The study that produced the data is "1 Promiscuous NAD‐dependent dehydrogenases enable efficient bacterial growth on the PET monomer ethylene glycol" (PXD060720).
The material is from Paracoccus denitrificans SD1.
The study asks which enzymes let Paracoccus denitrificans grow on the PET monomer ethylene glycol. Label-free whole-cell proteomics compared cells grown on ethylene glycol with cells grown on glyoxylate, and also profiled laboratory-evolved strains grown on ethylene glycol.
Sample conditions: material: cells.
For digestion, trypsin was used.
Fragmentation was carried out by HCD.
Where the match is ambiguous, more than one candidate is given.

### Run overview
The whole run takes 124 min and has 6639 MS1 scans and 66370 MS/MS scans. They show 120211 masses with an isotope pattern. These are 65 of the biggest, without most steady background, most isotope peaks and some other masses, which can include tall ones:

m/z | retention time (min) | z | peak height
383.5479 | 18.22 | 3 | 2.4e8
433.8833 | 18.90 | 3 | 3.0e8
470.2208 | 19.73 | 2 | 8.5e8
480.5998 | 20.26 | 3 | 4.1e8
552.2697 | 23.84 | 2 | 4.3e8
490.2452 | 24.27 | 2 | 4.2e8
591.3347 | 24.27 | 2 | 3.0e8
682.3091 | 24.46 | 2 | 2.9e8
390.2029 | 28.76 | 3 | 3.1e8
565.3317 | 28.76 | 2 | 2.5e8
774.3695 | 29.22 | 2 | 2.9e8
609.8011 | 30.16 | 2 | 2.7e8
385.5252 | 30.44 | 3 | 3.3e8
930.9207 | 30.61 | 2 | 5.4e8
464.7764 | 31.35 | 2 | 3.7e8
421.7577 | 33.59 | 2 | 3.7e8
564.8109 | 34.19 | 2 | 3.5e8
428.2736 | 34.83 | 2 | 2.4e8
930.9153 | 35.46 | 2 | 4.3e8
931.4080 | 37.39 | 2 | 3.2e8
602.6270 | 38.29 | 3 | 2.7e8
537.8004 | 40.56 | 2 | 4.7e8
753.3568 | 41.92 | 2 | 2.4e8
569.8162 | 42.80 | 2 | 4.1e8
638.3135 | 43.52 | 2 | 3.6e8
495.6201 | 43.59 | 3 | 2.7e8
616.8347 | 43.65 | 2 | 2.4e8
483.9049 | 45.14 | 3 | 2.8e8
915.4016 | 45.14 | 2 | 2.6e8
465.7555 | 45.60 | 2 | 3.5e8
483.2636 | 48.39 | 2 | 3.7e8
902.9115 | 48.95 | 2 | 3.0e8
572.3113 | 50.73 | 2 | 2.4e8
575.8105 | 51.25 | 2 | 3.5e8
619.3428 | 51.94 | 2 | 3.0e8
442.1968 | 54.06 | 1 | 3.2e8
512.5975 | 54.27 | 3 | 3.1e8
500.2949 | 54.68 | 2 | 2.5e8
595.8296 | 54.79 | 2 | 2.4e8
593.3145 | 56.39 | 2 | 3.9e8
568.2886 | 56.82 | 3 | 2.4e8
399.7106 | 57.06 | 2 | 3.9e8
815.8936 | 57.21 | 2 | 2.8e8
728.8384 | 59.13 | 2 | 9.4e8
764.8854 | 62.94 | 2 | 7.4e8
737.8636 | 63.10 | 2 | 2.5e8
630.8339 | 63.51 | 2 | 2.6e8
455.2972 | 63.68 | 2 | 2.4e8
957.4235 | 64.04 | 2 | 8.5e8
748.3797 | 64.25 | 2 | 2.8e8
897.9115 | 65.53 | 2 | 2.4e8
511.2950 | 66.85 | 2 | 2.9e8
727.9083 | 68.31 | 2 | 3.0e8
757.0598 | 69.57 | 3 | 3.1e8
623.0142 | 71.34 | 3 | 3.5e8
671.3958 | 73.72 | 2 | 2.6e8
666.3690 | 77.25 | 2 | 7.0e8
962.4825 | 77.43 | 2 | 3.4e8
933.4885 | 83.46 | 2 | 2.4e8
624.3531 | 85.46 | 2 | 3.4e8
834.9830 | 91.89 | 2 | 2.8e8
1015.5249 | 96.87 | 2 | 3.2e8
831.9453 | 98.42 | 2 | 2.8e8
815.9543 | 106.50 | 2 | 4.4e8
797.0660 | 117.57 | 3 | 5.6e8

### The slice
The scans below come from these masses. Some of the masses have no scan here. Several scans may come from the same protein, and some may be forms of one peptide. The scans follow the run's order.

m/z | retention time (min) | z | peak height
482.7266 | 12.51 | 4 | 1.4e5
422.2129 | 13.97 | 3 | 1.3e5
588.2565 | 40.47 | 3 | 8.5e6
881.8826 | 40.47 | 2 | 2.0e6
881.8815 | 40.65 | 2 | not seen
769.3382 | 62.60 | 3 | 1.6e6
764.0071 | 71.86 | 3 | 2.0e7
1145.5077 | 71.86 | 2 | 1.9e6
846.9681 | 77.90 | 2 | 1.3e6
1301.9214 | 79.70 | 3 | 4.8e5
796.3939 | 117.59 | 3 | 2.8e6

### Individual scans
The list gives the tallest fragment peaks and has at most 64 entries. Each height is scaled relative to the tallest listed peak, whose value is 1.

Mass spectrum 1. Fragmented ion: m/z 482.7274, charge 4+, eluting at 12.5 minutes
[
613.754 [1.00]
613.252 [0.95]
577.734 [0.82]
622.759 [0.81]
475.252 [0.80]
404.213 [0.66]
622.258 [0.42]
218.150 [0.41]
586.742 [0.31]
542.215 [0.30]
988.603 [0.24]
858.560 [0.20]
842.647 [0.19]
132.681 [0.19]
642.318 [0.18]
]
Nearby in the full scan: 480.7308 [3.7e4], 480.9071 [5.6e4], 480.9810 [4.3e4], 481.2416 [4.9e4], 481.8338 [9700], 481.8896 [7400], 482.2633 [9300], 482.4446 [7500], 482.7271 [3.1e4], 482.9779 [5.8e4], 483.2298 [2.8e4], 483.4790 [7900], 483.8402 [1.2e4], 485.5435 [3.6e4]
What each peak is: y2 = 218.150, y4 = 404.213, y5 = 475.252, b10-H2O++ = 542.215, b11-H2O++ = 577.734, b11++ = 586.742, b12-H2O++ = 613.252, b12-H2O++ isotope = 613.754, b12++ = 622.258
Leading candidate: ESDHAHETHGAAPLAGEAK (good)

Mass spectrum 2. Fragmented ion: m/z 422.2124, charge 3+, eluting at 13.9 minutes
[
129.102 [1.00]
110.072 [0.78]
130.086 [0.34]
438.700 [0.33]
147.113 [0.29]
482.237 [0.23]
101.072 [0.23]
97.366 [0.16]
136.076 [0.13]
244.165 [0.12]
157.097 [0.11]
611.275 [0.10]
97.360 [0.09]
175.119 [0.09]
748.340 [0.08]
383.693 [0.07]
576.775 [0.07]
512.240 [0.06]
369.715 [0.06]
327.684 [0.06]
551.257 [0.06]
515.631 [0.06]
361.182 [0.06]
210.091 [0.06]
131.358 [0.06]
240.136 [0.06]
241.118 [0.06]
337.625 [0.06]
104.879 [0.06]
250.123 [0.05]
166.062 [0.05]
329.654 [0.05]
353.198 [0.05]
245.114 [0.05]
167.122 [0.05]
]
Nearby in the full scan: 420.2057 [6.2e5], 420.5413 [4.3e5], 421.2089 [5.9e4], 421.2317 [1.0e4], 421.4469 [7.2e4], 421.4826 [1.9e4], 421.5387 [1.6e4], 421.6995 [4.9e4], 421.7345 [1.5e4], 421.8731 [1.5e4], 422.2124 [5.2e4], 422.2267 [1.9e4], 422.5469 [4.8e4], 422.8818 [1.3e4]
What each peak is: none
Leading candidate: not identified

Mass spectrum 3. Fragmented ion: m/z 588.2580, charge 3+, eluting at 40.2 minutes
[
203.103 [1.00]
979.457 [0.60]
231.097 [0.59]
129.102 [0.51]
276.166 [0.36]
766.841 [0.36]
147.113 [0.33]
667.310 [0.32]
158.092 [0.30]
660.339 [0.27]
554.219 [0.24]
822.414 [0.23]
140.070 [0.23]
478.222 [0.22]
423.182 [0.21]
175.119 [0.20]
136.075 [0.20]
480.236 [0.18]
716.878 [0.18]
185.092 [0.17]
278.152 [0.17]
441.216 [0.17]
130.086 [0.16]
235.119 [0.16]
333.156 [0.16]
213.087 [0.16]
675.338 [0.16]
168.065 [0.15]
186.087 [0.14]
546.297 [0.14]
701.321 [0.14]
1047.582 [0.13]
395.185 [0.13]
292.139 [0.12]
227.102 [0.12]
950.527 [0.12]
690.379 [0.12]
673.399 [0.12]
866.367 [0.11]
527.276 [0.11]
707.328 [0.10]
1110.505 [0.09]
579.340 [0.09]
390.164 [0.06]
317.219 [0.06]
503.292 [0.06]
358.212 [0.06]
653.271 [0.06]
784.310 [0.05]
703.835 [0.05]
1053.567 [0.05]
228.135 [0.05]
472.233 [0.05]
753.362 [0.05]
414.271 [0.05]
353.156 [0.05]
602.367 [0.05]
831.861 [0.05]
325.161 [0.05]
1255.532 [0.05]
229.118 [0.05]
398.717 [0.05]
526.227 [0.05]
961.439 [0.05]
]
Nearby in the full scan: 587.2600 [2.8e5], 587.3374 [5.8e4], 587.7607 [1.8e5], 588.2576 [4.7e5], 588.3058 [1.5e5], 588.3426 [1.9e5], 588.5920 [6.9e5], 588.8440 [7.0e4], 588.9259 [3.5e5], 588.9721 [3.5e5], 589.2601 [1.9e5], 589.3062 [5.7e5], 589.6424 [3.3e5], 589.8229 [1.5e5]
What each peak is: y1-H2O = 129.102, y1-NH3 = 130.086, imm Y = 136.075, y1 = 147.113, a2 = 203.103, b2-H2O = 213.087, int(PE) = 227.102, b2 = 231.097, int(PH) = 235.119, y2 = 278.152, int(GPH) = 292.139, int(PEY) = 390.164, int(MGPH) = 423.182, y3 = 441.216, b6 = 653.271, y5 = 667.310, y12++ = 701.321, y13++ = 766.841, b7 = 784.310, y8-H2O = 961.439, y8 = 979.457, y9 = 1110.505
Leading candidate: TEMGPHMPTNPEYMK (firm)

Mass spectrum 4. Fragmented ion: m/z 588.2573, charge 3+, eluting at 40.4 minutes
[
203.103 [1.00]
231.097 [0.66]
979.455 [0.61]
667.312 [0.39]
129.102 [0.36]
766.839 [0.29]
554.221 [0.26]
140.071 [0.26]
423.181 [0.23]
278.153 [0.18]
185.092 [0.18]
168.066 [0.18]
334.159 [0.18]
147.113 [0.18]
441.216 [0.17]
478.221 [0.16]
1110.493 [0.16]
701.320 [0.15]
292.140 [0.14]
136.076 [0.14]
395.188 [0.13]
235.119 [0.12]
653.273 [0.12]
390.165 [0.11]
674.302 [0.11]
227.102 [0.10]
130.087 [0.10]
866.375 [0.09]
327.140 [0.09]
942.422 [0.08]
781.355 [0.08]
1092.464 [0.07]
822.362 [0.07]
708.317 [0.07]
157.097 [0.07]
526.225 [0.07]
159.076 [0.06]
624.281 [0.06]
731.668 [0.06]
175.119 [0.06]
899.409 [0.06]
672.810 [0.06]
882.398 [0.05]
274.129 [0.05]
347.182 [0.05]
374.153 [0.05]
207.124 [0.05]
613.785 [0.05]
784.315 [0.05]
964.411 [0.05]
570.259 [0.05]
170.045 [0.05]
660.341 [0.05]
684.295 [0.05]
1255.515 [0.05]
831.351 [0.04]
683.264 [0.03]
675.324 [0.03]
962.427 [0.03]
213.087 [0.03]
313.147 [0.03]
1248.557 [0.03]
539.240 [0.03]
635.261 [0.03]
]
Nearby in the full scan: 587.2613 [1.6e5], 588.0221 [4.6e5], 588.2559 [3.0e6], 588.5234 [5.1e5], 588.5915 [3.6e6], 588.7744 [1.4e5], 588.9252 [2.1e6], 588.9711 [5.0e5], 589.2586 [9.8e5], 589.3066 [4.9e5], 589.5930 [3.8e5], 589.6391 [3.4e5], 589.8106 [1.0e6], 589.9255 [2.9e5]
The same precursor as scan 3 and at about the same time. Shared peaks include scan 3's y1, y2, y3, y5, y8, y9, y12++ and y13++.
What each peak is: y1-H2O = 129.102, y1-NH3 = 130.087, imm Y = 136.076, y1 = 147.113, a2 = 203.103, int(PH-CO) = 207.124, b2-H2O = 213.087, int(PE) = 227.102, b2 = 231.097, int(PH) = 235.119, y2 = 278.153, int(GPH) = 292.140, b6++ = 327.140, y5++ = 334.159, int(PEY) = 390.165, int(MGPH) = 423.181, y3 = 441.216, y4 = 570.259, y10++ = 624.281, b6-H2O = 635.261, b6 = 653.273, y5 = 667.312, y11++ = 672.810, y12++ = 701.320, y13++ = 766.839, y6 = 781.355, b7 = 784.315, y14-H2O++ = 822.362, y7 = 882.398, y8-NH3 = 962.427, b9-H2O = 964.411, y8 = 979.455, y9 = 1110.493
Leading candidate: TEMGPHMPTNPEYMK (firm)

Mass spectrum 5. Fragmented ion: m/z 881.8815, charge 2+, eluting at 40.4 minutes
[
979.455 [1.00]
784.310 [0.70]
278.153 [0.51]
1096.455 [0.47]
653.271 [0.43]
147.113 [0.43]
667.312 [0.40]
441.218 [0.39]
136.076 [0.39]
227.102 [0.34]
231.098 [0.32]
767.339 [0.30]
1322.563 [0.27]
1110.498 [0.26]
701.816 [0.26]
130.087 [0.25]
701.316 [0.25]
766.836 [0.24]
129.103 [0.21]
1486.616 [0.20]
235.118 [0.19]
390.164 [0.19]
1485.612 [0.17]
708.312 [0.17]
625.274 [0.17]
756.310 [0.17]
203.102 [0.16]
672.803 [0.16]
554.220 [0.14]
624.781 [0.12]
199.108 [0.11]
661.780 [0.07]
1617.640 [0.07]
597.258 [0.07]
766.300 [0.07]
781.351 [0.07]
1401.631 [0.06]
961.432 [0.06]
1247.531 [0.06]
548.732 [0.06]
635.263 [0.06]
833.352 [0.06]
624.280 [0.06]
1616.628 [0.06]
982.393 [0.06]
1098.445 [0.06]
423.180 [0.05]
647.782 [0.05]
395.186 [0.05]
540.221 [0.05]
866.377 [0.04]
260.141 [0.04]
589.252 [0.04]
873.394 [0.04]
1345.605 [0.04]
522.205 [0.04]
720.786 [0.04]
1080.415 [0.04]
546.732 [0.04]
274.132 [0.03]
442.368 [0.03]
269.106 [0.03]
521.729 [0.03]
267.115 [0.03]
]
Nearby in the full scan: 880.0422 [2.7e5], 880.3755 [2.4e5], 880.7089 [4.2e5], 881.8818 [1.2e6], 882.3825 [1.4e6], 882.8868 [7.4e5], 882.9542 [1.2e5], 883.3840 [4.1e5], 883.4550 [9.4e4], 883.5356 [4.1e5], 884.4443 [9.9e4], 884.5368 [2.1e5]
The same neutral mass as scan 4, in a different charge state and at about the same time. The peaks in common include that scan's y5, y6, y8, y9, y10++, y11++, y12++ and y13++.
What each peak is: y1-H2O = 129.103, y1-NH3 = 130.087, imm Y = 136.076, y1 = 147.113, int(PT) = 199.108, a2 = 203.102, int(PE) = 227.102, b2 = 231.098, int(PH) = 235.118, y2-H2O = 260.141, int(HM) = 269.106, y2 = 278.153, int(PEY) = 390.164, int(MGPH) = 423.180, y3 = 441.218, b10-NH3++ = 540.221, b10++ = 548.732, b11++ = 597.258, y10++ = 624.280, a6 = 625.274, b6-H2O = 635.263, b6 = 653.271, b12++ = 661.780, y5 = 667.312, y11++ = 672.803, y12++ = 701.316, y12++ isotope = 701.816, b7-H2O = 766.300, y13++ = 766.836, y13++ isotope = 767.339, y6 = 781.351, b7 = 784.310, y8 = 979.455, b10 = 1096.455, y9 = 1110.498, b12 = 1322.563, y12 = 1401.631, b13 = 1485.612, b13 isotope = 1486.616
Leading candidate: TEMGPHMPTNPEYMK (firm)

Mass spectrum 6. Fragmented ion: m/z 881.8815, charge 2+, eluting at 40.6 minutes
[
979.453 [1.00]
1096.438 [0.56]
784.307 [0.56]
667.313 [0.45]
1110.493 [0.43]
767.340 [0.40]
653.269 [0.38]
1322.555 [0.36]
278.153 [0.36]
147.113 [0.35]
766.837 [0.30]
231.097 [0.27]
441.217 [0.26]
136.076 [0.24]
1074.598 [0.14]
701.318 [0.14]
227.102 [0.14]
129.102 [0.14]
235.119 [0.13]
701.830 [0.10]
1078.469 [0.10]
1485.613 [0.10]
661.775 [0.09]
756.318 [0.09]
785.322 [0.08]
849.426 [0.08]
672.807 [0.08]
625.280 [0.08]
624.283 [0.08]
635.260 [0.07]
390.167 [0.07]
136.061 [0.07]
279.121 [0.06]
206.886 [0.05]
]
Same precursor as scan 5 and at about the same time. The peaks in common include scan 5's y3, y5, y8, y9, y10++, y11++, y12++ and y13++.
What each peak is: y1-H2O = 129.102, imm Y = 136.076, y1 = 147.113, int(PE) = 227.102, b2 = 231.097, int(PH) = 235.119, y2 = 278.153, int(PEY) = 390.167, y3 = 441.217, y10++ = 624.283, a6 = 625.280, b6-H2O = 635.260, b6 = 653.269, b12++ = 661.775, y5 = 667.313, y11++ = 672.807, y12++ = 701.318, a7 = 756.318, y13++ = 766.837, y13++ isotope = 767.340, b7 = 784.307, y8 = 979.453, y9 = 1110.493, b12 = 1322.555, b13 = 1485.613
Leading candidate: TEMGPHMPTNPEYMK (firm)

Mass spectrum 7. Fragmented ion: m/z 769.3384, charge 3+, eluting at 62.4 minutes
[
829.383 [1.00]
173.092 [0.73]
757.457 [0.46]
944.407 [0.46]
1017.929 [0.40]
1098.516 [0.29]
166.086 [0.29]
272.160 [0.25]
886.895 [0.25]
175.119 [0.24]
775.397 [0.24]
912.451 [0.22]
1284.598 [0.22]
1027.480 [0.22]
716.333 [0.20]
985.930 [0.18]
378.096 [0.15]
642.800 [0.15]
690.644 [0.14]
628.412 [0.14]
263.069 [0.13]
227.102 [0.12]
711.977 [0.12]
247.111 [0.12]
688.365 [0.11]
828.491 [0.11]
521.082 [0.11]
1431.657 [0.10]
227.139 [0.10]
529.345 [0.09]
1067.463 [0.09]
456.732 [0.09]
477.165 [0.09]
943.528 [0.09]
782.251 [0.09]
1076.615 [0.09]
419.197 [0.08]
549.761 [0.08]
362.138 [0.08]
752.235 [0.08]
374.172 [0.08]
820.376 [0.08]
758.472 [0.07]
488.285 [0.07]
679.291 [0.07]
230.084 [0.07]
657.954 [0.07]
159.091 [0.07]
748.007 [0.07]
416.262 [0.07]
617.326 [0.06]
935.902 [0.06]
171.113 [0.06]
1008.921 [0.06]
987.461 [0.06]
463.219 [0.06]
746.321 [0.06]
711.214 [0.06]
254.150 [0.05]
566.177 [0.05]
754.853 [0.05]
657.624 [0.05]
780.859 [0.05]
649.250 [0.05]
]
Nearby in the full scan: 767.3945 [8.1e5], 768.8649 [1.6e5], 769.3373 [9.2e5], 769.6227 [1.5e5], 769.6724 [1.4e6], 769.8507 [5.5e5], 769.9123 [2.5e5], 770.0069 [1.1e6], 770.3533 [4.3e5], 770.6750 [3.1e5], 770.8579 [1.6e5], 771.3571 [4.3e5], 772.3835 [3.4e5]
What each peak is: imm W = 159.091, int(AV) = 171.113, b2 = 173.092, y1 = 175.119, int(PE) = 227.102, int(VM[Oxidation]) = 247.111, b3-H2O = 254.150, int(M[Oxidation]D) = 263.069, b3 = 272.160, int(VM[Oxidation]D) = 362.138, int(PEF) = 374.172, int(M[Oxidation]DD) = 378.096, b4 = 419.197, y8++ = 456.732, int(VM[Oxidation]DD) = 477.165, y4 = 488.285, y10++ = 549.761, y5 = 617.326, y11++ = 642.800, b6 = 649.250, y6 = 688.365, y18+++ = 711.977, y12++ = 716.333, precursor-CH4SO+++ = 748.007, y7 = 775.397, y13++ = 780.859, y14-H2O++ = 820.376, y14++ = 829.383, y15++ = 886.895, y8 = 912.451, y16-NH3++ = 935.902, y16++ = 944.407, y17-CH4SO++ = 985.930, y17-H2O++ = 1008.921, y17++ = 1017.929, y9 = 1027.480, y18++ = 1067.463, y10 = 1098.516, y11 = 1284.598, y12 = 1431.657
Leading candidate: TAVM[Oxidation]DDPEFWADHSAELAER (firm)

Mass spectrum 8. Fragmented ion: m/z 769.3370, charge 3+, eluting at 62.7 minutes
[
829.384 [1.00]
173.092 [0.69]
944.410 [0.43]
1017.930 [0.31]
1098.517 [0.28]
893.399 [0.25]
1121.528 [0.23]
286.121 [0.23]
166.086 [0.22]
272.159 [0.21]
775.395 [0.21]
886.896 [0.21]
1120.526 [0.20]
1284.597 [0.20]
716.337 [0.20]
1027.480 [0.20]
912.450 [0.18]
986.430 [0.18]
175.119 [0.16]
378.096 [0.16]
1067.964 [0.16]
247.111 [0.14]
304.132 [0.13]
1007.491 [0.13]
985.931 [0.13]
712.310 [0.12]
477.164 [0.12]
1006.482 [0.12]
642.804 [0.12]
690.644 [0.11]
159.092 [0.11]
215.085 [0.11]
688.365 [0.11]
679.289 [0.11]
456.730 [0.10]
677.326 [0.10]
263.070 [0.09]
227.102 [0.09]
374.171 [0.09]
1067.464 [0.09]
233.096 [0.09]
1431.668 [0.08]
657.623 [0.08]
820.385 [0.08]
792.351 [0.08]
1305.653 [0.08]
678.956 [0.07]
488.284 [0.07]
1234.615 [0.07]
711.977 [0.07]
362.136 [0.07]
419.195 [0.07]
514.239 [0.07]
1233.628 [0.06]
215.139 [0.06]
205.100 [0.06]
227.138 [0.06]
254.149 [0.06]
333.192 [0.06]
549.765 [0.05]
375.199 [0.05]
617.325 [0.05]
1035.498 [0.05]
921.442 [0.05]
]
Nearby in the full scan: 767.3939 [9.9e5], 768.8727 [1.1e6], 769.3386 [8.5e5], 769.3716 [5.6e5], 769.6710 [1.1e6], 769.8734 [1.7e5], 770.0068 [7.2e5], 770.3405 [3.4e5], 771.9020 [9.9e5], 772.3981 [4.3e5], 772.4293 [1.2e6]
Same precursor as scan 7 and at about the same time. The peaks in common include scan 7's y12, y12++, y14++, y15++, y16++, y17++, y18++ and y18+++.
What each peak is: imm W = 159.092, b2 = 173.092, y1 = 175.119, int(PE) = 227.102, int(VM[Oxidation]) = 247.111, b3-H2O = 254.149, int(M[Oxidation]D) = 263.070, b3 = 272.159, int(VM[Oxidation]D) = 362.136, int(PEF) = 374.171, y3 = 375.199, int(M[Oxidation]DD) = 378.096, b4 = 419.195, y8++ = 456.730, int(VM[Oxidation]DD) = 477.164, y4 = 488.284, y9++ = 514.239, y10++ = 549.765, y5 = 617.325, y11++ = 642.804, y17+++ = 678.956, y17+++ isotope = 679.289, y6 = 688.365, y18+++ = 711.977, y18+++ isotope = 712.310, y12++ = 716.337, y7 = 775.395, y14-H2O++ = 820.385, y14++ = 829.384, y15++ = 886.896, y8 = 912.450, y16++ = 944.410, y17-CH4SO++ = 985.931, y17-CH4SO++ isotope = 986.430, y17++ = 1017.930, y9 = 1027.480, y18++ = 1067.464, y18++ isotope = 1067.964, y10 = 1098.517, y11 = 1284.597, y12 = 1431.668
Leading candidate: TAVM[Oxidation]DDPEFWADHSAELAER (firm)
Further peaks fit a co-eluting peptide: MTALNLTDGSEAWK/2 at m/z 768.87, with b2 = 233.096, b3 = 304.132, y2 = 333.192, y6 = 677.326, y7 = 792.351, y8 = 893.399, y9 = 1006.482, y10 = 1120.526

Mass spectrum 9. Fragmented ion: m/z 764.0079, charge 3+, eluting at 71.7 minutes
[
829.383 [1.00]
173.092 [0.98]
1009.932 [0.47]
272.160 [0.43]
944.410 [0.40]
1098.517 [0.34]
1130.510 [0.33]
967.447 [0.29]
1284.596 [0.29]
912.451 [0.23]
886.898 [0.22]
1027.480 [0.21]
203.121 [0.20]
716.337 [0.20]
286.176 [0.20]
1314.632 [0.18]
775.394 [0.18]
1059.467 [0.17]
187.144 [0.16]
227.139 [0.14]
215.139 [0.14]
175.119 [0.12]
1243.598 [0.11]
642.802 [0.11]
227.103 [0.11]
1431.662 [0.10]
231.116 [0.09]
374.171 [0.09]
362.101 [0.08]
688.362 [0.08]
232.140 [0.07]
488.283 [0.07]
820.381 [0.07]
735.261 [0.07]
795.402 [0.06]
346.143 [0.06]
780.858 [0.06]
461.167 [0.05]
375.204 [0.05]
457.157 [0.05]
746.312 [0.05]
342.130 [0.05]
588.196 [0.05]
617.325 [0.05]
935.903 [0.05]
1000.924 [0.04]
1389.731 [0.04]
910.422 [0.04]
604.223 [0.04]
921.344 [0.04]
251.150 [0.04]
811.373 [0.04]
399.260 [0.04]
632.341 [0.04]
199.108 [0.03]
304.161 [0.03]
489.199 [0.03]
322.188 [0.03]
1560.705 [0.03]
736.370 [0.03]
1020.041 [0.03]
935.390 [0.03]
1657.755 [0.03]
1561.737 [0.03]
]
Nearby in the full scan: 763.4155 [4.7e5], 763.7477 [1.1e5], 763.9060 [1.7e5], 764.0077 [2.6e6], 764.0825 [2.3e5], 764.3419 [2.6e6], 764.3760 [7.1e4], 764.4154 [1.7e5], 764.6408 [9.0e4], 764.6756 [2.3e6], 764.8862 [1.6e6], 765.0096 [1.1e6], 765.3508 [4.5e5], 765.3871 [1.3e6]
Compared with scan 8, this peptide measures about 15.99 Da lighter. Recurring here: scan 8's y10, y11, y11++, y12, y12++, y14++, y15++ and y16++. Moved by the same mass, divided by the ion's charge: scan 8's y17++ to 1009.932, y18++ to 1059.467.
What each peak is: b2 = 173.092, y1 = 175.119, int(PE-CO) = 199.108, int(VM-CO) = 203.121, int(PE) = 227.103, int(VM) = 231.116, b3 = 272.160, y2 = 304.161, int(DPE) = 342.130, int(VMD) = 346.143, int(MDD) = 362.101, int(PEF) = 374.171, int(DDPE) = 457.157, int(VMDD) = 461.167, y4 = 488.283, int(DPEF) = 489.199, y5 = 617.325, y11++ = 642.802, y6 = 688.362, y12++ = 716.337, int(PEFWAD) = 746.312, y7 = 775.394, y13++ = 780.858, y14-H2O++ = 820.381, y14++ = 829.383, y15++ = 886.898, y8 = 912.451, y16-NH3++ = 935.903, y16++ = 944.410, y17-H2O++ = 1000.924, y17++ = 1009.932, y9 = 1027.480, y18++ = 1059.467, y10 = 1098.517, y11 = 1284.596, y12 = 1431.662, y13 = 1560.705, y14 = 1657.755
Leading candidate: TAVMDDPEFWADHSAELAER (firm)
Further peaks fit a co-eluting peptide: TIALYGDYTLADGR/2 at m/z 764.88, with b2 = 215.139, y2 = 232.140, b3 = 286.176, b4 = 399.260, y7 = 795.402, y8 = 910.422, y9 = 967.447, y10 = 1130.510, y11 = 1243.598, y12 = 1314.632

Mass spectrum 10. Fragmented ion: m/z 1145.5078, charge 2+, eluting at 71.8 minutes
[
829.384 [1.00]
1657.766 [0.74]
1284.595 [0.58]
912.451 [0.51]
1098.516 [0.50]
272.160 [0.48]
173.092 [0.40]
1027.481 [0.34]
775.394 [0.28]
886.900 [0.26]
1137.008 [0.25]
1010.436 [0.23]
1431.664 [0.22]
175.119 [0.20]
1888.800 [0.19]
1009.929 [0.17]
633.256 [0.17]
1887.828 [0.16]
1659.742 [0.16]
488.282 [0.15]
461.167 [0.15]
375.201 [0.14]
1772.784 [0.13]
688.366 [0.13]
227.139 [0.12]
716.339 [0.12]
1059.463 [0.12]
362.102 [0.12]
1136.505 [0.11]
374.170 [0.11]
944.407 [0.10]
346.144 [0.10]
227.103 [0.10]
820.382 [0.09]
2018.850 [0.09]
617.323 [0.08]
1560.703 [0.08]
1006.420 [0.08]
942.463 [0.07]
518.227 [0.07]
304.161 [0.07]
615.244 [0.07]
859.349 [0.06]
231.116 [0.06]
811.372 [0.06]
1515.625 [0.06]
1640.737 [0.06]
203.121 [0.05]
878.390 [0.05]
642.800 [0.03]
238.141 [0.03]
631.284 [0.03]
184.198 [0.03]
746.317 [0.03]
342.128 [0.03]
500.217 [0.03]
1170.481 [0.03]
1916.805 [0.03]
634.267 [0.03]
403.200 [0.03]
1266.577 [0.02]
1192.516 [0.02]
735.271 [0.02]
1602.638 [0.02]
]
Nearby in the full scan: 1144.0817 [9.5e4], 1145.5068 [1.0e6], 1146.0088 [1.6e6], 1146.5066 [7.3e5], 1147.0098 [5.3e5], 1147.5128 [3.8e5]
Same neutral mass as scan 9, in a different charge state and at about the same time. The peaks in common include that scan's y12++, y13, y14, y14++, y15++, y16++, y17++ and y18++.
What each peak is: b2 = 173.092, y1 = 175.119, int(VM-CO) = 203.121, int(PE) = 227.103, int(VM) = 231.116, b3 = 272.160, y2 = 304.161, int(DPE) = 342.128, int(VMD) = 346.144, int(MDD) = 362.102, int(PEF) = 374.170, y3 = 375.201, b4 = 403.200, int(VMDD) = 461.167, y4 = 488.282, b5-H2O = 500.217, b5 = 518.227, b6-H2O = 615.244, y5 = 617.323, int(PEFWA) = 631.284, b6 = 633.256, y11++ = 642.800, y6 = 688.366, y12++ = 716.339, int(PEFWAD) = 746.317, y7 = 775.394, y14-H2O++ = 820.382, y14++ = 829.384, b8 = 859.349, y15-NH3++ = 878.390, y15++ = 886.900, y8 = 912.451, y16++ = 944.407, b9 = 1006.420, y17++ = 1009.929, y17++ isotope = 1010.436, y9 = 1027.481, y18++ = 1059.463, y10 = 1098.516, precursor-H2O++ = 1136.505, precursor-H2O++ isotope = 1137.008, y11-H2O = 1266.577, y11 = 1284.595, y12 = 1431.664, b13 = 1515.625, y13 = 1560.703, b14 = 1602.638, y14-NH3 = 1640.737, y14 = 1657.766, y15 = 1772.784, y16 = 1887.828, y17 = 2018.850
Leading candidate: TAVMDDPEFWADHSAELAER (firm)

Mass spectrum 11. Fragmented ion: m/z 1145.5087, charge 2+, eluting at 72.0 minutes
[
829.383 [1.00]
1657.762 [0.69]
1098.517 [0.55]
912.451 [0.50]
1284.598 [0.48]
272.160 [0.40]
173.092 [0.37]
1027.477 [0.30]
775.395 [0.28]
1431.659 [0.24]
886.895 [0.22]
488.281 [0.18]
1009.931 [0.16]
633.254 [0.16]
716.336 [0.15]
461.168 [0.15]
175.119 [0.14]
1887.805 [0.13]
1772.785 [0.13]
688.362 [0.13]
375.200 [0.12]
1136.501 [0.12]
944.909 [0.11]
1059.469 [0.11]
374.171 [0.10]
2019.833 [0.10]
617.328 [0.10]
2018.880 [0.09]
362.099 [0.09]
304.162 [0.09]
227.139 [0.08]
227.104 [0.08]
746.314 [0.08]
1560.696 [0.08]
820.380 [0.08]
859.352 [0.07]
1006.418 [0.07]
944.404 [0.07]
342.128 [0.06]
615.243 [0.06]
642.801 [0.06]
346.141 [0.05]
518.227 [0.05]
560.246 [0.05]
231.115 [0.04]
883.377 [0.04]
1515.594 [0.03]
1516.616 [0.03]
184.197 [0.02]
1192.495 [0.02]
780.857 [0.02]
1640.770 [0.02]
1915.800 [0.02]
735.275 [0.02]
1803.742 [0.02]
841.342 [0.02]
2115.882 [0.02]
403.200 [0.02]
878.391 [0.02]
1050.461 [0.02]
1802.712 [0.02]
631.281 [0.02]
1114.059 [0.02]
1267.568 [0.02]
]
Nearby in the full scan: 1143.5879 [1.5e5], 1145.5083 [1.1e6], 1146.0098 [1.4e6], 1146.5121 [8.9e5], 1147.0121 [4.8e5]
Same neutral mass as scan 9, at another charge and at about the same time. Shared peaks include scan 9's y13, y13++, y14, y14++, y15++, y16++, y17++ and y18++.
What each peak is: b2 = 173.092, y1 = 175.119, int(PE) = 227.104, int(VM) = 231.115, b3 = 272.160, y2 = 304.162, int(DPE) = 342.128, int(VMD) = 346.141, int(MDD) = 362.099, int(PEF) = 374.171, y3 = 375.200, b4 = 403.200, int(VMDD) = 461.168, y4 = 488.281, b5 = 518.227, int(PEFW) = 560.246, b6-H2O = 615.243, y5 = 617.328, b6 = 633.254, y11++ = 642.801, y6 = 688.362, y12++ = 716.336, int(PEFWAD) = 746.314, y7 = 775.395, y13++ = 780.857, y14-H2O++ = 820.380, y14++ = 829.383, b8-H2O = 841.342, b8 = 859.352, y15-NH3++ = 878.391, y15++ = 886.895, y8 = 912.451, y16++ = 944.404, y16++ isotope = 944.909, b9 = 1006.418, y17++ = 1009.931, y9 = 1027.477, y18-H2O++ = 1050.461, y18++ = 1059.469, y10 = 1098.517, precursor-H2O++ = 1136.501, b10 = 1192.495, y11-NH3 = 1267.568, y11 = 1284.598, y12 = 1431.659, y13 = 1560.696, y14 = 1657.762, y15 = 1772.785, b16 = 1802.712, y16 = 1887.805, b17 = 1915.800, b19 = 2115.882
Leading candidate: TAVMDDPEFWADHSAELAER (firm)

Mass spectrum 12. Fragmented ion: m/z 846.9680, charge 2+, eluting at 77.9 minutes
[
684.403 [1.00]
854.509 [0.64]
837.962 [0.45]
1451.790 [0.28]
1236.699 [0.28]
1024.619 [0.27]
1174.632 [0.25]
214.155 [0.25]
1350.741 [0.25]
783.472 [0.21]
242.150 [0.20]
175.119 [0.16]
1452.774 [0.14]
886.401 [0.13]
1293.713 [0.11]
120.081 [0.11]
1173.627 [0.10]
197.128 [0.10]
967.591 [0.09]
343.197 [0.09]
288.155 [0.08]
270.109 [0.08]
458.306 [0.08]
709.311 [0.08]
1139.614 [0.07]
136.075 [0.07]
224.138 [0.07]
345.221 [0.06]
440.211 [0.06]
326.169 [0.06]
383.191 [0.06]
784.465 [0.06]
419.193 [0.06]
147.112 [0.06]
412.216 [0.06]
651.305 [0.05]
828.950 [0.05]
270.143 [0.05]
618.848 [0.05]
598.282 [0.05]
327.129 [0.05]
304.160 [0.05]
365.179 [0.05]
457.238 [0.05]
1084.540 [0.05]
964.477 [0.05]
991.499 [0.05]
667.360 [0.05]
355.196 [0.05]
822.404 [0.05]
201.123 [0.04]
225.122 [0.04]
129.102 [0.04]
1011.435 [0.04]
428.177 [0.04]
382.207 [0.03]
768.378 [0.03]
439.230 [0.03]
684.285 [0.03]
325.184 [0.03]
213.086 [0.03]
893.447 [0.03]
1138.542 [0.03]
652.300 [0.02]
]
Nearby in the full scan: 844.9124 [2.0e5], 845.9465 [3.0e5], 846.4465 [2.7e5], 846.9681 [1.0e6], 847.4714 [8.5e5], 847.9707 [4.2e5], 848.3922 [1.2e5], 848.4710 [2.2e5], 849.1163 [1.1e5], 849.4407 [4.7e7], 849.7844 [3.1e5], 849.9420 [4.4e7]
What each peak is: y1 = 175.119, int(VP) = 197.128, int(PD) = 213.086, a2 = 214.155, b2-H2O = 224.138, b2-NH3 = 225.122, b2 = 242.150, int(GPD) = 270.109, b3-H2O = 325.184, b3-NH3 = 326.169, int(GGPD) = 327.129, b3 = 343.197, y3 = 345.221, b4-H2O = 382.207, b4-NH3 = 383.191, b5-H2O = 439.230, b5-NH3 = 440.211, b5 = 457.238, y4 = 458.306, y12++ = 618.848, b7-H2O = 651.305, b7-NH3 = 652.300, y14-NH3++ = 667.360, y6 = 684.403, b8-NH3 = 709.311, y7 = 783.472, b9-NH3 = 822.404, precursor-H2O++ = 837.962, y8 = 854.509, b10-NH3 = 893.447, y9 = 967.591, y10 = 1024.619, y12 = 1236.699, y13 = 1293.713, y14 = 1350.741, y15 = 1451.790
Leading candidate: QLTGGPDGIAVPELGLR (firm)

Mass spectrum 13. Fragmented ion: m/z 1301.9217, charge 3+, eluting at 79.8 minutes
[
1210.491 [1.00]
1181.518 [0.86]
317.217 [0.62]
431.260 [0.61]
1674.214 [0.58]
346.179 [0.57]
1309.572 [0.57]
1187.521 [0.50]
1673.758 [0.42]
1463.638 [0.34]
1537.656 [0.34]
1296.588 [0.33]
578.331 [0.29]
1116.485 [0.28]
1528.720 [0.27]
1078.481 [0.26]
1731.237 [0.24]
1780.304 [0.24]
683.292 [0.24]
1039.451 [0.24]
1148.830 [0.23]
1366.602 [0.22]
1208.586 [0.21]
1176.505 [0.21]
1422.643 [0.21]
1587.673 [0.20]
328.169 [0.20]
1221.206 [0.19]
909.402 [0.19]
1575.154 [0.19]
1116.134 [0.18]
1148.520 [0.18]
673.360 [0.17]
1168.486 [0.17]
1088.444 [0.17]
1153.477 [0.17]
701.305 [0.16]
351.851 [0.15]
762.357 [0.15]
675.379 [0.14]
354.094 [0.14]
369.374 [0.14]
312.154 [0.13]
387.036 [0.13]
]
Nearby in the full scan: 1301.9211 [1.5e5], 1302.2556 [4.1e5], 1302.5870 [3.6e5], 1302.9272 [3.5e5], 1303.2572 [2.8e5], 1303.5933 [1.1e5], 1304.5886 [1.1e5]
What each peak is: none
Leading candidate: unidentified

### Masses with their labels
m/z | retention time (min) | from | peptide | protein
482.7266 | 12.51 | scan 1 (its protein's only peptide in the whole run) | ESDHAHETHGAAPLAGEAK | Na+/solute symporter (A1BAP9) (rests on one peptide)
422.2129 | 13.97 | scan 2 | unassigned | -
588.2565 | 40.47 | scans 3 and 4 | TEMGPHMPTNPEYMK | Polyamine ABC trasnporter, periplasmic polyamine-binding protein (A1B3Z9)
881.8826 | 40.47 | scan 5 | TEMGPHMPTNPEYMK | Polyamine ABC trasnporter, periplasmic polyamine-binding protein (A1B3Z9)
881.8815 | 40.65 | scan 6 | TEMGPHMPTNPEYMK | Polyamine ABC trasnporter, periplasmic polyamine-binding protein (A1B3Z9)
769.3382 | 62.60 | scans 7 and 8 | TAVM[Oxidation]DDPEFWADHSAELAER | Polyamine ABC trasnporter, periplasmic polyamine-binding protein (A1B3Z9)
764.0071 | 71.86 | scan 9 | TAVMDDPEFWADHSAELAER | Polyamine ABC trasnporter, periplasmic polyamine-binding protein (A1B3Z9)
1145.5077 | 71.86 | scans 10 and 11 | TAVMDDPEFWADHSAELAER | Polyamine ABC trasnporter, periplasmic polyamine-binding protein (A1B3Z9)
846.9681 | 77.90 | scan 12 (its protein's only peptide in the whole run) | QLTGGPDGIAVPELGLR | Amino acid/amide ABC transporter membrane protein 2, HAAT family (A1BBG2) (rests on one peptide)
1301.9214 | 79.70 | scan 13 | unassigned | -
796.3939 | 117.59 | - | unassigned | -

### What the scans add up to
- Scans 3, 4, 5, 6, 7, 8, 9, 10 and 11: 2 peptides of Polyamine ABC trasnporter, periplasmic polyamine-binding protein (Pden_2151, A1B3Z9). These scans cover residues 318-352 of its 359 residues.